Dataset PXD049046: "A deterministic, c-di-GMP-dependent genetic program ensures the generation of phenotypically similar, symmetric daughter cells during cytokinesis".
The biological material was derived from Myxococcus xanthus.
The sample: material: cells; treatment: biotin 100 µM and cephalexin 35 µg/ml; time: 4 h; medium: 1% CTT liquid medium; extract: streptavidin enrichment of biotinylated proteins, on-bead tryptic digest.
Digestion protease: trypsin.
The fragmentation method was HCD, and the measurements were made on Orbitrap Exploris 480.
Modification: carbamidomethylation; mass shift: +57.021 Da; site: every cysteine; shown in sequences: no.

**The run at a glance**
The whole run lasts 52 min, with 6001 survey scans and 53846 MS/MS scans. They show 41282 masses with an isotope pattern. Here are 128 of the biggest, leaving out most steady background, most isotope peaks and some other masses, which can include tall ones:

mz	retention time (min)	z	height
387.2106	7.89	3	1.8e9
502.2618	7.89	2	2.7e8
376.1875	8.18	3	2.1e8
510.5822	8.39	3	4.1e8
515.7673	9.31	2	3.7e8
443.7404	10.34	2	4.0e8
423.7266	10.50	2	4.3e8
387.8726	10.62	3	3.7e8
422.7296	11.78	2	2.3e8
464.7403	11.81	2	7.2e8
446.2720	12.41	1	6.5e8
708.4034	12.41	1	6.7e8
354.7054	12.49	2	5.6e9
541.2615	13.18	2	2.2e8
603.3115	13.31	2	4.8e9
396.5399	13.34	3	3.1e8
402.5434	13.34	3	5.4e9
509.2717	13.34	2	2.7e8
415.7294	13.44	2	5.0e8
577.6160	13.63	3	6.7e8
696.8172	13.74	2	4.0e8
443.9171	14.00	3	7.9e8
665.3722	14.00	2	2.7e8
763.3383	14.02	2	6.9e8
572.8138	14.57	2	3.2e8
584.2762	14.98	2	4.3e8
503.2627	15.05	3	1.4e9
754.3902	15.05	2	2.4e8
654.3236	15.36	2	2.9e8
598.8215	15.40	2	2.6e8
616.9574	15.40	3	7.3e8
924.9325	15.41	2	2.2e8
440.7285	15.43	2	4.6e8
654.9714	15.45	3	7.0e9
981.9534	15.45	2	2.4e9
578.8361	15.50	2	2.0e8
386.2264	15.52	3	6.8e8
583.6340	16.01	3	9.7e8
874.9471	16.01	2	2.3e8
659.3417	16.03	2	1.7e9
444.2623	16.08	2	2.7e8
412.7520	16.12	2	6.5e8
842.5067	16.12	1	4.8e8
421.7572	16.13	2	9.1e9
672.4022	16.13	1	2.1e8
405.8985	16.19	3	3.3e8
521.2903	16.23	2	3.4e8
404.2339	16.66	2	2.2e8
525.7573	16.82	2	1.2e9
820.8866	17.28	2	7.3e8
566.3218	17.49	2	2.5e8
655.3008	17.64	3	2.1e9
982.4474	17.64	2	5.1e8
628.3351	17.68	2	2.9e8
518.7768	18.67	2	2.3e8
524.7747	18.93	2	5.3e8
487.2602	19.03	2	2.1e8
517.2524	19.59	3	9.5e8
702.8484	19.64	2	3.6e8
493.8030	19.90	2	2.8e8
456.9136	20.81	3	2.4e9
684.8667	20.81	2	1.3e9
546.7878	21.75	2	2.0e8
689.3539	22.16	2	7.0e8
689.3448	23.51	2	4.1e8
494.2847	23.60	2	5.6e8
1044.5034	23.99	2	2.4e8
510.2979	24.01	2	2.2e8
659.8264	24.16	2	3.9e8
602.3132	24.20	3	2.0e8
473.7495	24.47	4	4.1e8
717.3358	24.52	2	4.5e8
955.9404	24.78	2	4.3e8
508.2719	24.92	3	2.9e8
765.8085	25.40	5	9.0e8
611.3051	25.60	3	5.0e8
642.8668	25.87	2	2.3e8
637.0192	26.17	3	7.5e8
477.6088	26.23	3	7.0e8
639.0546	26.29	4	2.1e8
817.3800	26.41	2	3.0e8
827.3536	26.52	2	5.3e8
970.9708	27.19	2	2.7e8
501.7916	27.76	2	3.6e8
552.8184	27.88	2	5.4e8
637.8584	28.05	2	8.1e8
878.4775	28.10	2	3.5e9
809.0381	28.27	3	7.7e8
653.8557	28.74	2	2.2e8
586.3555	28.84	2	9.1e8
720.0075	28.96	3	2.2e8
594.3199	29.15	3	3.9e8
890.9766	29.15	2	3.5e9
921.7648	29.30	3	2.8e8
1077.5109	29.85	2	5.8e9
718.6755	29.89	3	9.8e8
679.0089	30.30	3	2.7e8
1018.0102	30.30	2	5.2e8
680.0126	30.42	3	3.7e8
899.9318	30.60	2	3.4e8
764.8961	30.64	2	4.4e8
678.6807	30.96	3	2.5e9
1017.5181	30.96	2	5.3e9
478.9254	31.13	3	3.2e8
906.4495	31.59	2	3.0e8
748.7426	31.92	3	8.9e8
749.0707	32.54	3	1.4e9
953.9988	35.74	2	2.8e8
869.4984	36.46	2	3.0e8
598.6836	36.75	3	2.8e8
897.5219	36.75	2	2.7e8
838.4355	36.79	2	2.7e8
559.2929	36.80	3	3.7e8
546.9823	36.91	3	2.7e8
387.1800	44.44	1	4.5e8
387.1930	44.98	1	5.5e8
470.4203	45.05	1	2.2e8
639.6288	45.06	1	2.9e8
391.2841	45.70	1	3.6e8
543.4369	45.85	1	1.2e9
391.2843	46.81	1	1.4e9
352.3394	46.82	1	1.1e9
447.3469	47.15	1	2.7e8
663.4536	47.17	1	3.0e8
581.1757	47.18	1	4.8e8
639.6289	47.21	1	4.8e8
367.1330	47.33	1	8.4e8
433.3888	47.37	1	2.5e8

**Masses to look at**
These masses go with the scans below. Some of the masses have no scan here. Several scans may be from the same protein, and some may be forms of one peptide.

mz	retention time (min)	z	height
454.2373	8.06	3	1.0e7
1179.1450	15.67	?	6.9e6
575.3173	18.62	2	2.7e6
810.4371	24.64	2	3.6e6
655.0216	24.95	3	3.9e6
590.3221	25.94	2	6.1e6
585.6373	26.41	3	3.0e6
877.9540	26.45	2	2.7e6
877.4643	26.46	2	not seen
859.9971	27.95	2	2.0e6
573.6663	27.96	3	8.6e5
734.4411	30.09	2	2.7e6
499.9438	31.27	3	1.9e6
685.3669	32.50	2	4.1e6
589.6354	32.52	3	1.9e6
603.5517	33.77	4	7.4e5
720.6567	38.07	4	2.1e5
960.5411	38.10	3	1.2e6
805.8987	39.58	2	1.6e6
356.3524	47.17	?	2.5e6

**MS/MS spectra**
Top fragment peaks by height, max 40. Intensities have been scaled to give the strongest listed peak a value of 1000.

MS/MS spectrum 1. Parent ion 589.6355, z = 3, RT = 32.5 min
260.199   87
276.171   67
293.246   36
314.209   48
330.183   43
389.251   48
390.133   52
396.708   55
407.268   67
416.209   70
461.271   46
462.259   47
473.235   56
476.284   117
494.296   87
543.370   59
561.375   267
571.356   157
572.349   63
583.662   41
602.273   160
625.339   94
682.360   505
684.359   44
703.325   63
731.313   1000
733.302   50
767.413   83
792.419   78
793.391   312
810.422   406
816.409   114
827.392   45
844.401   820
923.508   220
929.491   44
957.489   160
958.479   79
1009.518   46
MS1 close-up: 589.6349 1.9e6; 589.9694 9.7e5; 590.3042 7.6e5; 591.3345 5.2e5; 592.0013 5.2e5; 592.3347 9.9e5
Candidates, best first:
- RVCGEEILQGMSFLK [99%]
Protein: Iron-containing redox enzyme family protein (BHS09_17395, A0AAE6G095)
Fragment ions: y2 at 260.199, y7-H2O++ at 396.708, y3 at 407.268, b3 at 416.209, y8++ at 462.259, b4 at 473.235, y4-H2O at 476.284, y4 at 494.296, b5 at 602.273, y5 at 625.339, y6 at 682.360, a6 at 703.325, b6 at 731.313, y7-H2O at 792.419, y7-NH3 at 793.391, y7 at 810.422, a7 at 816.409, b7 at 844.401, y8 at 923.508, a8 at 929.491, b8 at 957.489

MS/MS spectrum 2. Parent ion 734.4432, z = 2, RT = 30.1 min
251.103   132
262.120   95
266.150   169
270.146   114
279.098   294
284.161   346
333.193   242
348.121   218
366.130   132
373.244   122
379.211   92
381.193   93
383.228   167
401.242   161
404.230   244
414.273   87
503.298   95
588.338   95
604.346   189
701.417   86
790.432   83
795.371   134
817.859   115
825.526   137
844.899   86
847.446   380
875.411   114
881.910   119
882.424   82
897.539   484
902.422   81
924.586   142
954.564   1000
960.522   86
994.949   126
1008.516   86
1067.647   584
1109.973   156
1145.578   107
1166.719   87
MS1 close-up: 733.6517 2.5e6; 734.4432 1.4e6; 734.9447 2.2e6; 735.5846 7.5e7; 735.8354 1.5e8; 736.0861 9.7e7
Candidates, best first:
- LSTVLGPVILEQAK [90%]
Protein: Iron-containing redox enzyme family protein (BHS09_17395, A0AAE6G095)
Fragment ions: b3-H2O at 284.161, a4 at 373.244, b4-H2O at 383.228, b4 at 401.242, y5 at 588.338, y6 at 701.417, y8 at 897.539, y9 at 954.564, y10 at 1067.647, y11 at 1166.719

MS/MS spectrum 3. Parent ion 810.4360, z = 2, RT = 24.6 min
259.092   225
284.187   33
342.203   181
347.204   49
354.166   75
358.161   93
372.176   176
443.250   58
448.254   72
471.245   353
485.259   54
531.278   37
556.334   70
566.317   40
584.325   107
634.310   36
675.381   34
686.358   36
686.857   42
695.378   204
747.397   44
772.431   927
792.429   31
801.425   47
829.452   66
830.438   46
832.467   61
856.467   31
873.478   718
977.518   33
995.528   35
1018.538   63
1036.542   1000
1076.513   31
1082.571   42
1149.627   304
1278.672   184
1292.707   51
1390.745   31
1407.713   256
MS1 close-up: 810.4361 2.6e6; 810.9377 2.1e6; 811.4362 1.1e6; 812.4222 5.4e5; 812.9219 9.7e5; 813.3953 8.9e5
Candidates, best first:
- LVEELYTPNLTATR [99%]
Protein: Iron-containing redox enzyme family protein (BHS09_17395, A0AAE6G095)
Fragment ions: internal EE at 259.092, b3 at 342.203, y3 at 347.204, internal EEL-H2O at 354.166, internal VEE at 358.161, internal EEL at 372.176, a4 at 443.250, y4 at 448.254, b4 at 471.245, a5 at 556.334, b5-H2O at 566.317, b5 at 584.325, y6 at 675.381, b6 at 747.397, y7 at 772.431, precursor-H2O++ at 801.425, b7-H2O at 830.438, y8 at 873.478, y9-H2O at 1018.538, y9 at 1036.542, y10 at 1149.627, y11 at 1278.672, y12 at 1407.713

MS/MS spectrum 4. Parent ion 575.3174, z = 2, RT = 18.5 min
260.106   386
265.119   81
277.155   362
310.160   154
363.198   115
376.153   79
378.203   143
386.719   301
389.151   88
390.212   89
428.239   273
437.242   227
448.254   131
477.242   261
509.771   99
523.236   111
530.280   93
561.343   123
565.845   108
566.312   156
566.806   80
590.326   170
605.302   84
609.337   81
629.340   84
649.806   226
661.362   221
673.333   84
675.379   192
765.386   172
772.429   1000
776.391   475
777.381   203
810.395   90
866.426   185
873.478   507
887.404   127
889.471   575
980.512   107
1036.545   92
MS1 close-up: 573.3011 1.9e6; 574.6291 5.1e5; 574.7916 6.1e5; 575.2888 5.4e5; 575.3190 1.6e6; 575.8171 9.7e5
Relative to scan 3, the neutral mass is about 470.24 Da lighter. Shared peaks include scan 3's y4, y6, y7, y8 and y9. Moved by the same mass: that scan's b6 to 277.155 (b2 here).
Candidates, best first:
- LYTPNLTATR [99%]
Protein: Iron-containing redox enzyme family protein (BHS09_17395, A0AAE6G095)
Fragment ions: internal YT at 265.119, b2 at 277.155, b3 at 378.203, y7++ at 386.719, y8-H2O++ at 428.239, y8++ at 437.242, y4 at 448.254, y9-H2O++ at 509.771, y5 at 561.343, precursor-H2O++ at 566.312, precursor-NH3++ at 566.806, y6 at 675.379, y7 at 772.429, y8 at 873.478, y9 at 1036.545

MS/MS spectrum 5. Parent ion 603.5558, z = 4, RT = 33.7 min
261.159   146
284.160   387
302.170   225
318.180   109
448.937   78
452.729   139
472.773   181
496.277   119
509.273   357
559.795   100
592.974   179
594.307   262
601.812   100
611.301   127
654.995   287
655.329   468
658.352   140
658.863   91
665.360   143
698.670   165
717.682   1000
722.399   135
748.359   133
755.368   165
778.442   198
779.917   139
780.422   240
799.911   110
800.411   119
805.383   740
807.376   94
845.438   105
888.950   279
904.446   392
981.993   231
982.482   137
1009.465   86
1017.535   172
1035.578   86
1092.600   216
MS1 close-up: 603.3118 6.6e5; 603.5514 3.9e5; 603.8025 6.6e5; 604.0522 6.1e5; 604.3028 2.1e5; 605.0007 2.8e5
Candidates, best first:
- FLGMGESMDKLEEFRPAGLAGR [90%]
Protein: Signal recognition particle protein (ffh, Q1D2W0)
Fragment ions: b2 at 261.159, b3 at 318.180, y9++ at 472.773, y16+++ at 592.974, y11++ at 601.812, y18+++ at 654.995, y18+++ M+1 at 655.329, y12++ at 658.352, y19+++ at 698.670, y20+++ at 717.682, y13++ at 722.399, y21+++ at 755.368, y14++ at 779.917, y14++ M+1 at 780.422, y15++ at 845.438, y16++ at 888.950, y18++ at 981.993
Apparently also in the isolation window: STLVGHDTFTK, 2+, precursor 603.31. Ions: b3 at 302.170, y4 at 496.277, y5 at 611.301, y6 at 748.359, y7 at 805.383, y8 at 904.446, y9 at 1017.535

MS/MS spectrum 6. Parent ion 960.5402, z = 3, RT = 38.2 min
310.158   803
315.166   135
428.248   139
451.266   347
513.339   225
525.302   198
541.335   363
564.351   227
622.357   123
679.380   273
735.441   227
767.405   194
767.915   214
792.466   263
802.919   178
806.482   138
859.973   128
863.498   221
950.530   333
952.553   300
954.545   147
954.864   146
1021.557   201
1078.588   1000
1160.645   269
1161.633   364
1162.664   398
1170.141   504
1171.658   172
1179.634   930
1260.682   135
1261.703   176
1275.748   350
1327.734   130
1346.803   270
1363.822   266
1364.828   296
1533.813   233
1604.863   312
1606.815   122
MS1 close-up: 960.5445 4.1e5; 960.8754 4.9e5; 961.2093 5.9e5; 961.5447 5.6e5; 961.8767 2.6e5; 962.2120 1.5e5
Candidates, best first:
- LLSQVPDKAPIIAK[+226.0776]TGASALDIYLR [90%]
Protein: Iron-containing redox enzyme family protein (BHS09_17395, A0AAE6G095)
Fragment ions: internal SQV at 315.166, internal LSQV at 428.248, y3 at 451.266, a5 at 513.339, b10++ at 525.302, b5 at 541.335, y4 at 564.351, internal PDKAPI at 622.357, y5 at 679.380, y12++ at 767.405, y6 at 792.466, y13++ at 802.919, y7 at 863.498, y8 at 950.530, b9 at 952.553, precursor-H2O+++ at 954.545, precursor-NH3+++ at 954.864, y9 at 1021.557, y10 at 1078.588, y11-H2O at 1161.633, b11 at 1162.664, y20++ at 1170.141, y11 at 1179.634, b12 at 1275.748, b13 at 1346.803, y12 at 1533.813, y13 at 1604.863

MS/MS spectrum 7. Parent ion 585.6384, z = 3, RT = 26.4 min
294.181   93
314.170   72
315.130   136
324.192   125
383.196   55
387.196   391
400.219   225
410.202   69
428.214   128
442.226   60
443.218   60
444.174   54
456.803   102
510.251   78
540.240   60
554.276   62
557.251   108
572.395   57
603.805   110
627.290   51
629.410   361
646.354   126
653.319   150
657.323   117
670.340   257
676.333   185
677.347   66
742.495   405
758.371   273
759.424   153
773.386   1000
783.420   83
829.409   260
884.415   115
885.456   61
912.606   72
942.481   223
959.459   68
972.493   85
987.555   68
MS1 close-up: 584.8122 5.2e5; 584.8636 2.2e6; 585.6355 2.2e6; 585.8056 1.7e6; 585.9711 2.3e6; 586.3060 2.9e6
Candidates, best first:
- LNAEELIAQPPTEAMK [90%]
Protein: Iron-containing redox enzyme family protein (BHS09_17395, A0AAE6G095)
Fragment ions: internal NAE at 315.130, y7++ at 387.196, a4 at 400.219, b4-H2O at 410.202, b4 at 428.214, internal NAEE at 444.174, b5 at 557.251, b6-NH3 at 653.319, b6 at 670.340, y6 at 676.333, y7 at 773.386, b7 at 783.420, y8-NH3 at 884.415

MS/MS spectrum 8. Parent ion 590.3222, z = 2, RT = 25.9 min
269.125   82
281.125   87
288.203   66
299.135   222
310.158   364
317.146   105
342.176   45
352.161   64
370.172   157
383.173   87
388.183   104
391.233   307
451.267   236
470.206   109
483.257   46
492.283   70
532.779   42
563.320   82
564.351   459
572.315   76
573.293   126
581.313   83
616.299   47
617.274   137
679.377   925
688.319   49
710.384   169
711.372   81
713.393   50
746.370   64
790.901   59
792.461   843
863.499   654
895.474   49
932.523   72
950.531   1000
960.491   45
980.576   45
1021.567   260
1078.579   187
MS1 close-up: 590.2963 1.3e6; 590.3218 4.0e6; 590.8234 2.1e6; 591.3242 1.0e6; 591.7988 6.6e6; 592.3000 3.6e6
Relative to scan 6, this peptide measures about 1699.97 Da lighter. Recurring here: that scan's y3, y4, y5, y6, y7, y8 and y9.
Candidates, best first:
- TGASALDIYLR [99%]
Protein: Iron-containing redox enzyme family protein (BHS09_17395, A0AAE6G095)
Fragment ions: y2 at 288.203, b4-H2O at 299.135, b4 at 317.146, b5-H2O at 370.172, b5 at 388.183, y3 at 451.267, b6-H2O at 483.257, y4 at 564.351, precursor-H2O++ at 581.313, b7 at 616.299, y5 at 679.377, b8-H2O at 711.372, y6 at 792.461, y7 at 863.499, y8-H2O at 932.523, y8 at 950.531, y9 at 1021.567

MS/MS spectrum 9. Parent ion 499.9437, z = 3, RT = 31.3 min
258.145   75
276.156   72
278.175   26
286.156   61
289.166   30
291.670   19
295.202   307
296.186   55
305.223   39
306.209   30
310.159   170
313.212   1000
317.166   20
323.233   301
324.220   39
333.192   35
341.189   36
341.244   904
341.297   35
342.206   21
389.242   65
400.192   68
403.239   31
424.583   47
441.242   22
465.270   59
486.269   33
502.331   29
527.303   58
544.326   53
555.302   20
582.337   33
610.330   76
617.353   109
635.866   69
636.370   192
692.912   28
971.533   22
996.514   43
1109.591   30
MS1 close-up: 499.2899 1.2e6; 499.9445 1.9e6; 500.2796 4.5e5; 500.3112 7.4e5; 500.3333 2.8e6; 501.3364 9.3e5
Candidates, best first:
- KMGPLK[+226.0776]DLLEK [90%]
Protein: Signal recognition particle protein (ffh, Q1D2W0)
Fragment ions: y2-H2O at 258.145, y2 at 276.156, a3 at 289.166, b3 at 317.166, y3 at 389.242, b6++ at 441.242, y6++ at 486.269, y4 at 502.331, b5 at 527.303, b8++ at 555.302, y8-H2O++ at 582.337, y5 at 617.353, y6 at 971.533, b7 at 996.514, b8 at 1109.591

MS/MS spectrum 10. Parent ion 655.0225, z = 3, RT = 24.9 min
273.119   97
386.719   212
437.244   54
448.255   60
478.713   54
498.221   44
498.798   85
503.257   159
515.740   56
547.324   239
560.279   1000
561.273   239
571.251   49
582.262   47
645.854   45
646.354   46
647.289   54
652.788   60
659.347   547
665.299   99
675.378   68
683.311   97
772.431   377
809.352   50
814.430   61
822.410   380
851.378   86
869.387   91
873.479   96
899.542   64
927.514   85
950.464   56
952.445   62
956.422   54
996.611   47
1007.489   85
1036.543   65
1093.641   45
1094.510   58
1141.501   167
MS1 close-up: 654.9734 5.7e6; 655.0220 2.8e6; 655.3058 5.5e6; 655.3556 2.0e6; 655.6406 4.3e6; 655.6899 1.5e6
Relative to scan 3, this peptide measures about 343.19 Da heavier. The peaks in common include that scan's y4, y6, y7, y8 and y9. Moved by the same mass: that scan's b4 to 814.430 (b7 here), b5 to 927.514 (b8 here).
Candidates, best first:
- SKQLVEELYTPNLTATR [90%]
Protein: Iron-containing redox enzyme family protein (BHS09_17395, A0AAE6G095)
Fragment ions: y7++ at 386.719, y8++ at 437.244, y4 at 448.255, y6 at 675.378, y7 at 772.431, b7 at 814.430, y8 at 873.479, b8 at 927.514, y9 at 1036.543

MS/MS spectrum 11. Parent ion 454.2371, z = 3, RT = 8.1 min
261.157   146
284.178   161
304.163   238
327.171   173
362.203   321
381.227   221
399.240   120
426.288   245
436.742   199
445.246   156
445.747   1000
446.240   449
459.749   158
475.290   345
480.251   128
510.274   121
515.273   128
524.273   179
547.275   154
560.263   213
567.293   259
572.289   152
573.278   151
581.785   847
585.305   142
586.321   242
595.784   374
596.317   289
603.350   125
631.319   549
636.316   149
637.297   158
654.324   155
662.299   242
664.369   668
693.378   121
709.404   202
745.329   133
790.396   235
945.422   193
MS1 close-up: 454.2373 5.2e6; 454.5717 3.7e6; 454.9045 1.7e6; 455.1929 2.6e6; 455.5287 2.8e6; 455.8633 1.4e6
Candidates, best first:
- VVDEKKAEEDAK [99%]
Protein: Signal recognition particle protein (ffh, Q1D2W0)
Fragment ions: y8++ at 459.749, y9-H2O++ at 515.273, y9++ at 524.273, b10++ at 572.289, y10-NH3++ at 573.278, y10++ at 581.785, y11++ at 631.319, y6 at 662.299, y7 at 790.396

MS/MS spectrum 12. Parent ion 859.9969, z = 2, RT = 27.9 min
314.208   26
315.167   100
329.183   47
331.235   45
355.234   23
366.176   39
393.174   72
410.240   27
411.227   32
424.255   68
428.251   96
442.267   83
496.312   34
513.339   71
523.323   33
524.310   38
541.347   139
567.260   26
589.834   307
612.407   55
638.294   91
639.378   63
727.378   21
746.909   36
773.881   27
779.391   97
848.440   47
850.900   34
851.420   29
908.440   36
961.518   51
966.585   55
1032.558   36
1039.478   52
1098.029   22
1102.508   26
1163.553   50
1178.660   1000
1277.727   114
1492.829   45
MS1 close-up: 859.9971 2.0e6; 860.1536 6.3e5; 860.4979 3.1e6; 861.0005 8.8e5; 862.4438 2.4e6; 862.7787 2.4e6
Candidates, best first:
- LLSQVPDK[+226.0776]APIIAK [90%]
Protein: Iron-containing redox enzyme family protein (BHS09_17395, A0AAE6G095)
Fragment ions: b3 at 314.208, internal SQV at 315.167, internal LSQ at 329.183, y3 at 331.235, b4-H2O at 424.255, internal LSQV at 428.251, b4 at 442.267, b5-H2O at 523.323, b5-NH3 at 524.310, internal PDK[+226.0776] at 567.260, y9++ at 589.834, y6 at 612.407, internal PDK[+226.0776]A at 638.294, y10++ at 639.378, y12++ at 746.909, internal PDK[+226.0776]API at 848.440, y7 at 966.585, y9 at 1178.660, y10 at 1277.727, y12 at 1492.829

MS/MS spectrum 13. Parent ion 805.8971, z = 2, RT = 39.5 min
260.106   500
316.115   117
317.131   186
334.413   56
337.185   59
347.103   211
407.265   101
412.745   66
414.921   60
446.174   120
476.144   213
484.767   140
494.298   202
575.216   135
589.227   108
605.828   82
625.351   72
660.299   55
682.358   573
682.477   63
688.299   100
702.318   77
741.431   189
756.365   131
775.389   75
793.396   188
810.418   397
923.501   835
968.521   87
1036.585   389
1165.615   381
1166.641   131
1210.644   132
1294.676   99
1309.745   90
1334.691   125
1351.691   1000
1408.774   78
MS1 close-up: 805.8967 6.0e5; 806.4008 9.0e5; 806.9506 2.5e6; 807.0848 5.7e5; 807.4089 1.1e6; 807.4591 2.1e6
Against scan 1, the neutral mass is about 156.11 Da lighter. The peaks in common include that scan's y3, y4, y6, y7 and y8. Moved by the same mass: that scan's b3 to 260.106 (b2 here), b4 to 317.131 (b3 here), b5 to 446.174 (b4 here), b6 to 575.216 (b5 here), b7 to 688.299 (b6 here).
Candidates, best first:
- VCGEEILQGMSFLK [99%]
Protein: Iron-containing redox enzyme family protein (BHS09_17395, A0AAE6G095)
Fragment ions: b2 at 260.106, internal GEE at 316.115, b3 at 317.131, internal CGE at 347.103, y3 at 407.265, b4 at 446.174, internal CGEE at 476.144, y4 at 494.298, b5 at 575.216, a6 at 660.299, y6 at 682.358, b6 at 688.299, y13++ at 756.365, y7-NH3 at 793.396, y7 at 810.418, y8 at 923.501, y9 at 1036.585, y11 at 1294.676, y12 at 1351.691

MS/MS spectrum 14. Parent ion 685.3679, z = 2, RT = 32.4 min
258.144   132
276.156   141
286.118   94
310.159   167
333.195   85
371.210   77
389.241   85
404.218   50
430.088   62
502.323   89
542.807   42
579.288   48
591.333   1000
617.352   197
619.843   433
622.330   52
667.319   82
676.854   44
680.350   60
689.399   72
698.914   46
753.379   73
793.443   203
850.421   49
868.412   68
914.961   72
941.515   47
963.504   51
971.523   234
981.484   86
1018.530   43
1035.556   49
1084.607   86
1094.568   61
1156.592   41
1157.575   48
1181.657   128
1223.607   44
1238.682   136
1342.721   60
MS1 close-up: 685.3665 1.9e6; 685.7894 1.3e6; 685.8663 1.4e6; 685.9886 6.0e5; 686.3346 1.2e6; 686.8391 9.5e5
Relative to scan 9, this peptide measures about 128.09 Da lighter. Shared peaks include scan 9's y2, y3, y4, y5 and y6. Shifted by that mass: that scan's b7 to 868.412 (b6 here), b8 to 981.484 (b7 here).
Candidates, best first:
- MGPLK[+226.0776]DLLEK [90%]
Protein: Signal recognition particle protein (ffh, Q1D2W0)
Fragment ions: y2-H2O at 258.144, y2 at 276.156, b3 at 286.118, y3 at 389.241, y4 at 502.323, y7++ at 542.807, y8++ at 591.333, y5 at 617.352, y9++ at 619.843, precursor-NH3++ at 676.854, b5 at 753.379, b6 at 868.412, y6 at 971.523, b7 at 981.484, y7 at 1084.607, b8 at 1094.568, y8 at 1181.657, b9 at 1223.607, y9 at 1238.682

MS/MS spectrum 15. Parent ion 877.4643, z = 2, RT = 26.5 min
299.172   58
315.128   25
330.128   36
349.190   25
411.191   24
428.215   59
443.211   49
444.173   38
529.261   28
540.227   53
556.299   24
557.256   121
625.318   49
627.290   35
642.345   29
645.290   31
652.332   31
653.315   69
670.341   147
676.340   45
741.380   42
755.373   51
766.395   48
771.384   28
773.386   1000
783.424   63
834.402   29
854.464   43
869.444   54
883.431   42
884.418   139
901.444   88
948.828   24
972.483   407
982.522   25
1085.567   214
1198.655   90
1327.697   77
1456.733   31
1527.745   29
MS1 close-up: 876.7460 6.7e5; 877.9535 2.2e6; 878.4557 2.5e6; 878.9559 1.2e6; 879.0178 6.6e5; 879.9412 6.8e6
Candidates, best first:
- LNAEELIAQPPTQAMK [98%]
Protein: a variant or close relative of Iron-containing redox enzyme family protein (BHS09_17395, A0AAE6G095)
Fragment ions: b3 at 299.172, internal NAE at 315.128, internal AEE at 330.128, y3 at 349.190, b4-NH3 at 411.191, b4 at 428.215, internal AEEL at 443.211, internal NAEE at 444.173, a5 at 529.261, b5-NH3 at 540.227, b5 at 557.256, a6 at 642.345, b6-H2O at 652.332, b6-NH3 at 653.315, b6 at 670.341, y7-NH3 at 755.373, b7-NH3 at 766.395, b7 at 783.424, b8 at 854.464, y8-NH3 at 883.431, b9 at 982.522

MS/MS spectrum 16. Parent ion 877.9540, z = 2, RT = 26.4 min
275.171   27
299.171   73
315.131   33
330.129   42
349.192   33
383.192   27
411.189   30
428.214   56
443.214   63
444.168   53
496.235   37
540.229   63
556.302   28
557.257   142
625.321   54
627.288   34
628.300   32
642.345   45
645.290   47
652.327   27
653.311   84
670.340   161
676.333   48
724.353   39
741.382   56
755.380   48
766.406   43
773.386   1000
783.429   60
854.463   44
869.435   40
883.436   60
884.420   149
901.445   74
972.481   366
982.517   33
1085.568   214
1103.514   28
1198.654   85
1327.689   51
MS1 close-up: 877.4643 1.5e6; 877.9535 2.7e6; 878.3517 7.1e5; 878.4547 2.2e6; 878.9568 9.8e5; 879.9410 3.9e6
The same neutral mass as scan 7, in a different charge state and at about the same time. Shared peaks include scan 7's b4, b5, b6, b7, y6 and y7.
Candidates, best first:
- LNAEELIAQPPTEAMK [99%]
Protein: Iron-containing redox enzyme family protein (BHS09_17395, A0AAE6G095)
Fragment ions: b3 at 299.171, internal NAE at 315.131, internal AEE at 330.129, y3 at 349.192, b4-NH3 at 411.189, b4 at 428.214, internal AEEL at 443.214, b5-NH3 at 540.229, b5 at 557.257, a6 at 642.345, b6-H2O at 652.327, b6-NH3 at 653.311, b6 at 670.340, y6 at 676.333, y7-H2O at 755.380, b7-NH3 at 766.406, y7 at 773.386, b7 at 783.429, b8 at 854.463, precursor-NH3++ at 869.435, y8-H2O at 883.436, y8-NH3 at 884.420, y8 at 901.445, y9 at 972.481, b9 at 982.517, y10 at 1085.568, y11 at 1198.654, y12 at 1327.689

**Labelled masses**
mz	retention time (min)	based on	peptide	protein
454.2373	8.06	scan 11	VVDEKKAEEDAK	ffh
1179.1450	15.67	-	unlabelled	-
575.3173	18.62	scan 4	LYTPNLTATR	Iron-containing redox enzyme family protein (A0AAE6G095)
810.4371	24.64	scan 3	LVEELYTPNLTATR	Iron-containing redox enzyme family protein (A0AAE6G095)
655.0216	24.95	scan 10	SKQLVEELYTPNLTATR	Iron-containing redox enzyme family protein (A0AAE6G095)
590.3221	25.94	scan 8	TGASALDIYLR	Iron-containing redox enzyme family protein (A0AAE6G095)
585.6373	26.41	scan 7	LNAEELIAQPPTEAMK	Iron-containing redox enzyme family protein (A0AAE6G095)
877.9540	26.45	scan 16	LNAEELIAQPPTEAMK	Iron-containing redox enzyme family protein (A0AAE6G095)
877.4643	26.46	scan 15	LNAEELIAQPPTQAMK	a variant or close relative of Iron-containing redox enzyme family protein (A0AAE6G095)
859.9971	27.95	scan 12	LLSQVPDK[+226.0776]APIIAK	Iron-containing redox enzyme family protein (A0AAE6G095)
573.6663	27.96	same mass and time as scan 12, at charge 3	LLSQVPDK[+226.0776]APIIAK	Iron-containing redox enzyme family protein (A0AAE6G095)
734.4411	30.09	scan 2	LSTVLGPVILEQAK	Iron-containing redox enzyme family protein (A0AAE6G095)
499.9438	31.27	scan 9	KMGPLK[+226.0776]DLLEK	ffh
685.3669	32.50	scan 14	MGPLK[+226.0776]DLLEK	ffh
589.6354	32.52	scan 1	RVCGEEILQGMSFLK	Iron-containing redox enzyme family protein (A0AAE6G095)
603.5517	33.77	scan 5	FLGMGESMDKLEEFRPAGLAGR	ffh
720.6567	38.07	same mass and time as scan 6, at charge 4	LLSQVPDKAPIIAK[+226.0776]TGASALDIYLR	Iron-containing redox enzyme family protein (A0AAE6G095)
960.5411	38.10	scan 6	LLSQVPDKAPIIAK[+226.0776]TGASALDIYLR	Iron-containing redox enzyme family protein (A0AAE6G095)
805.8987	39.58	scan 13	VCGEEILQGMSFLK	Iron-containing redox enzyme family protein (A0AAE6G095)
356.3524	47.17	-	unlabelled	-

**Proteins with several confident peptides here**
- Scans 1, 2, 3, 4, 6, 7, 8, 10, 12, 13, 15 and 16: 11 peptides of Iron-containing redox enzyme family protein (BHS09_17395, A0AAE6G095) or of its close relatives.
- Scans 5, 9, 11 and 14: 4 peptides of Signal recognition particle protein (ffh, Q1D2W0). These scans cover residues 281-302, 319-330 and 351-361 of its 548 residues.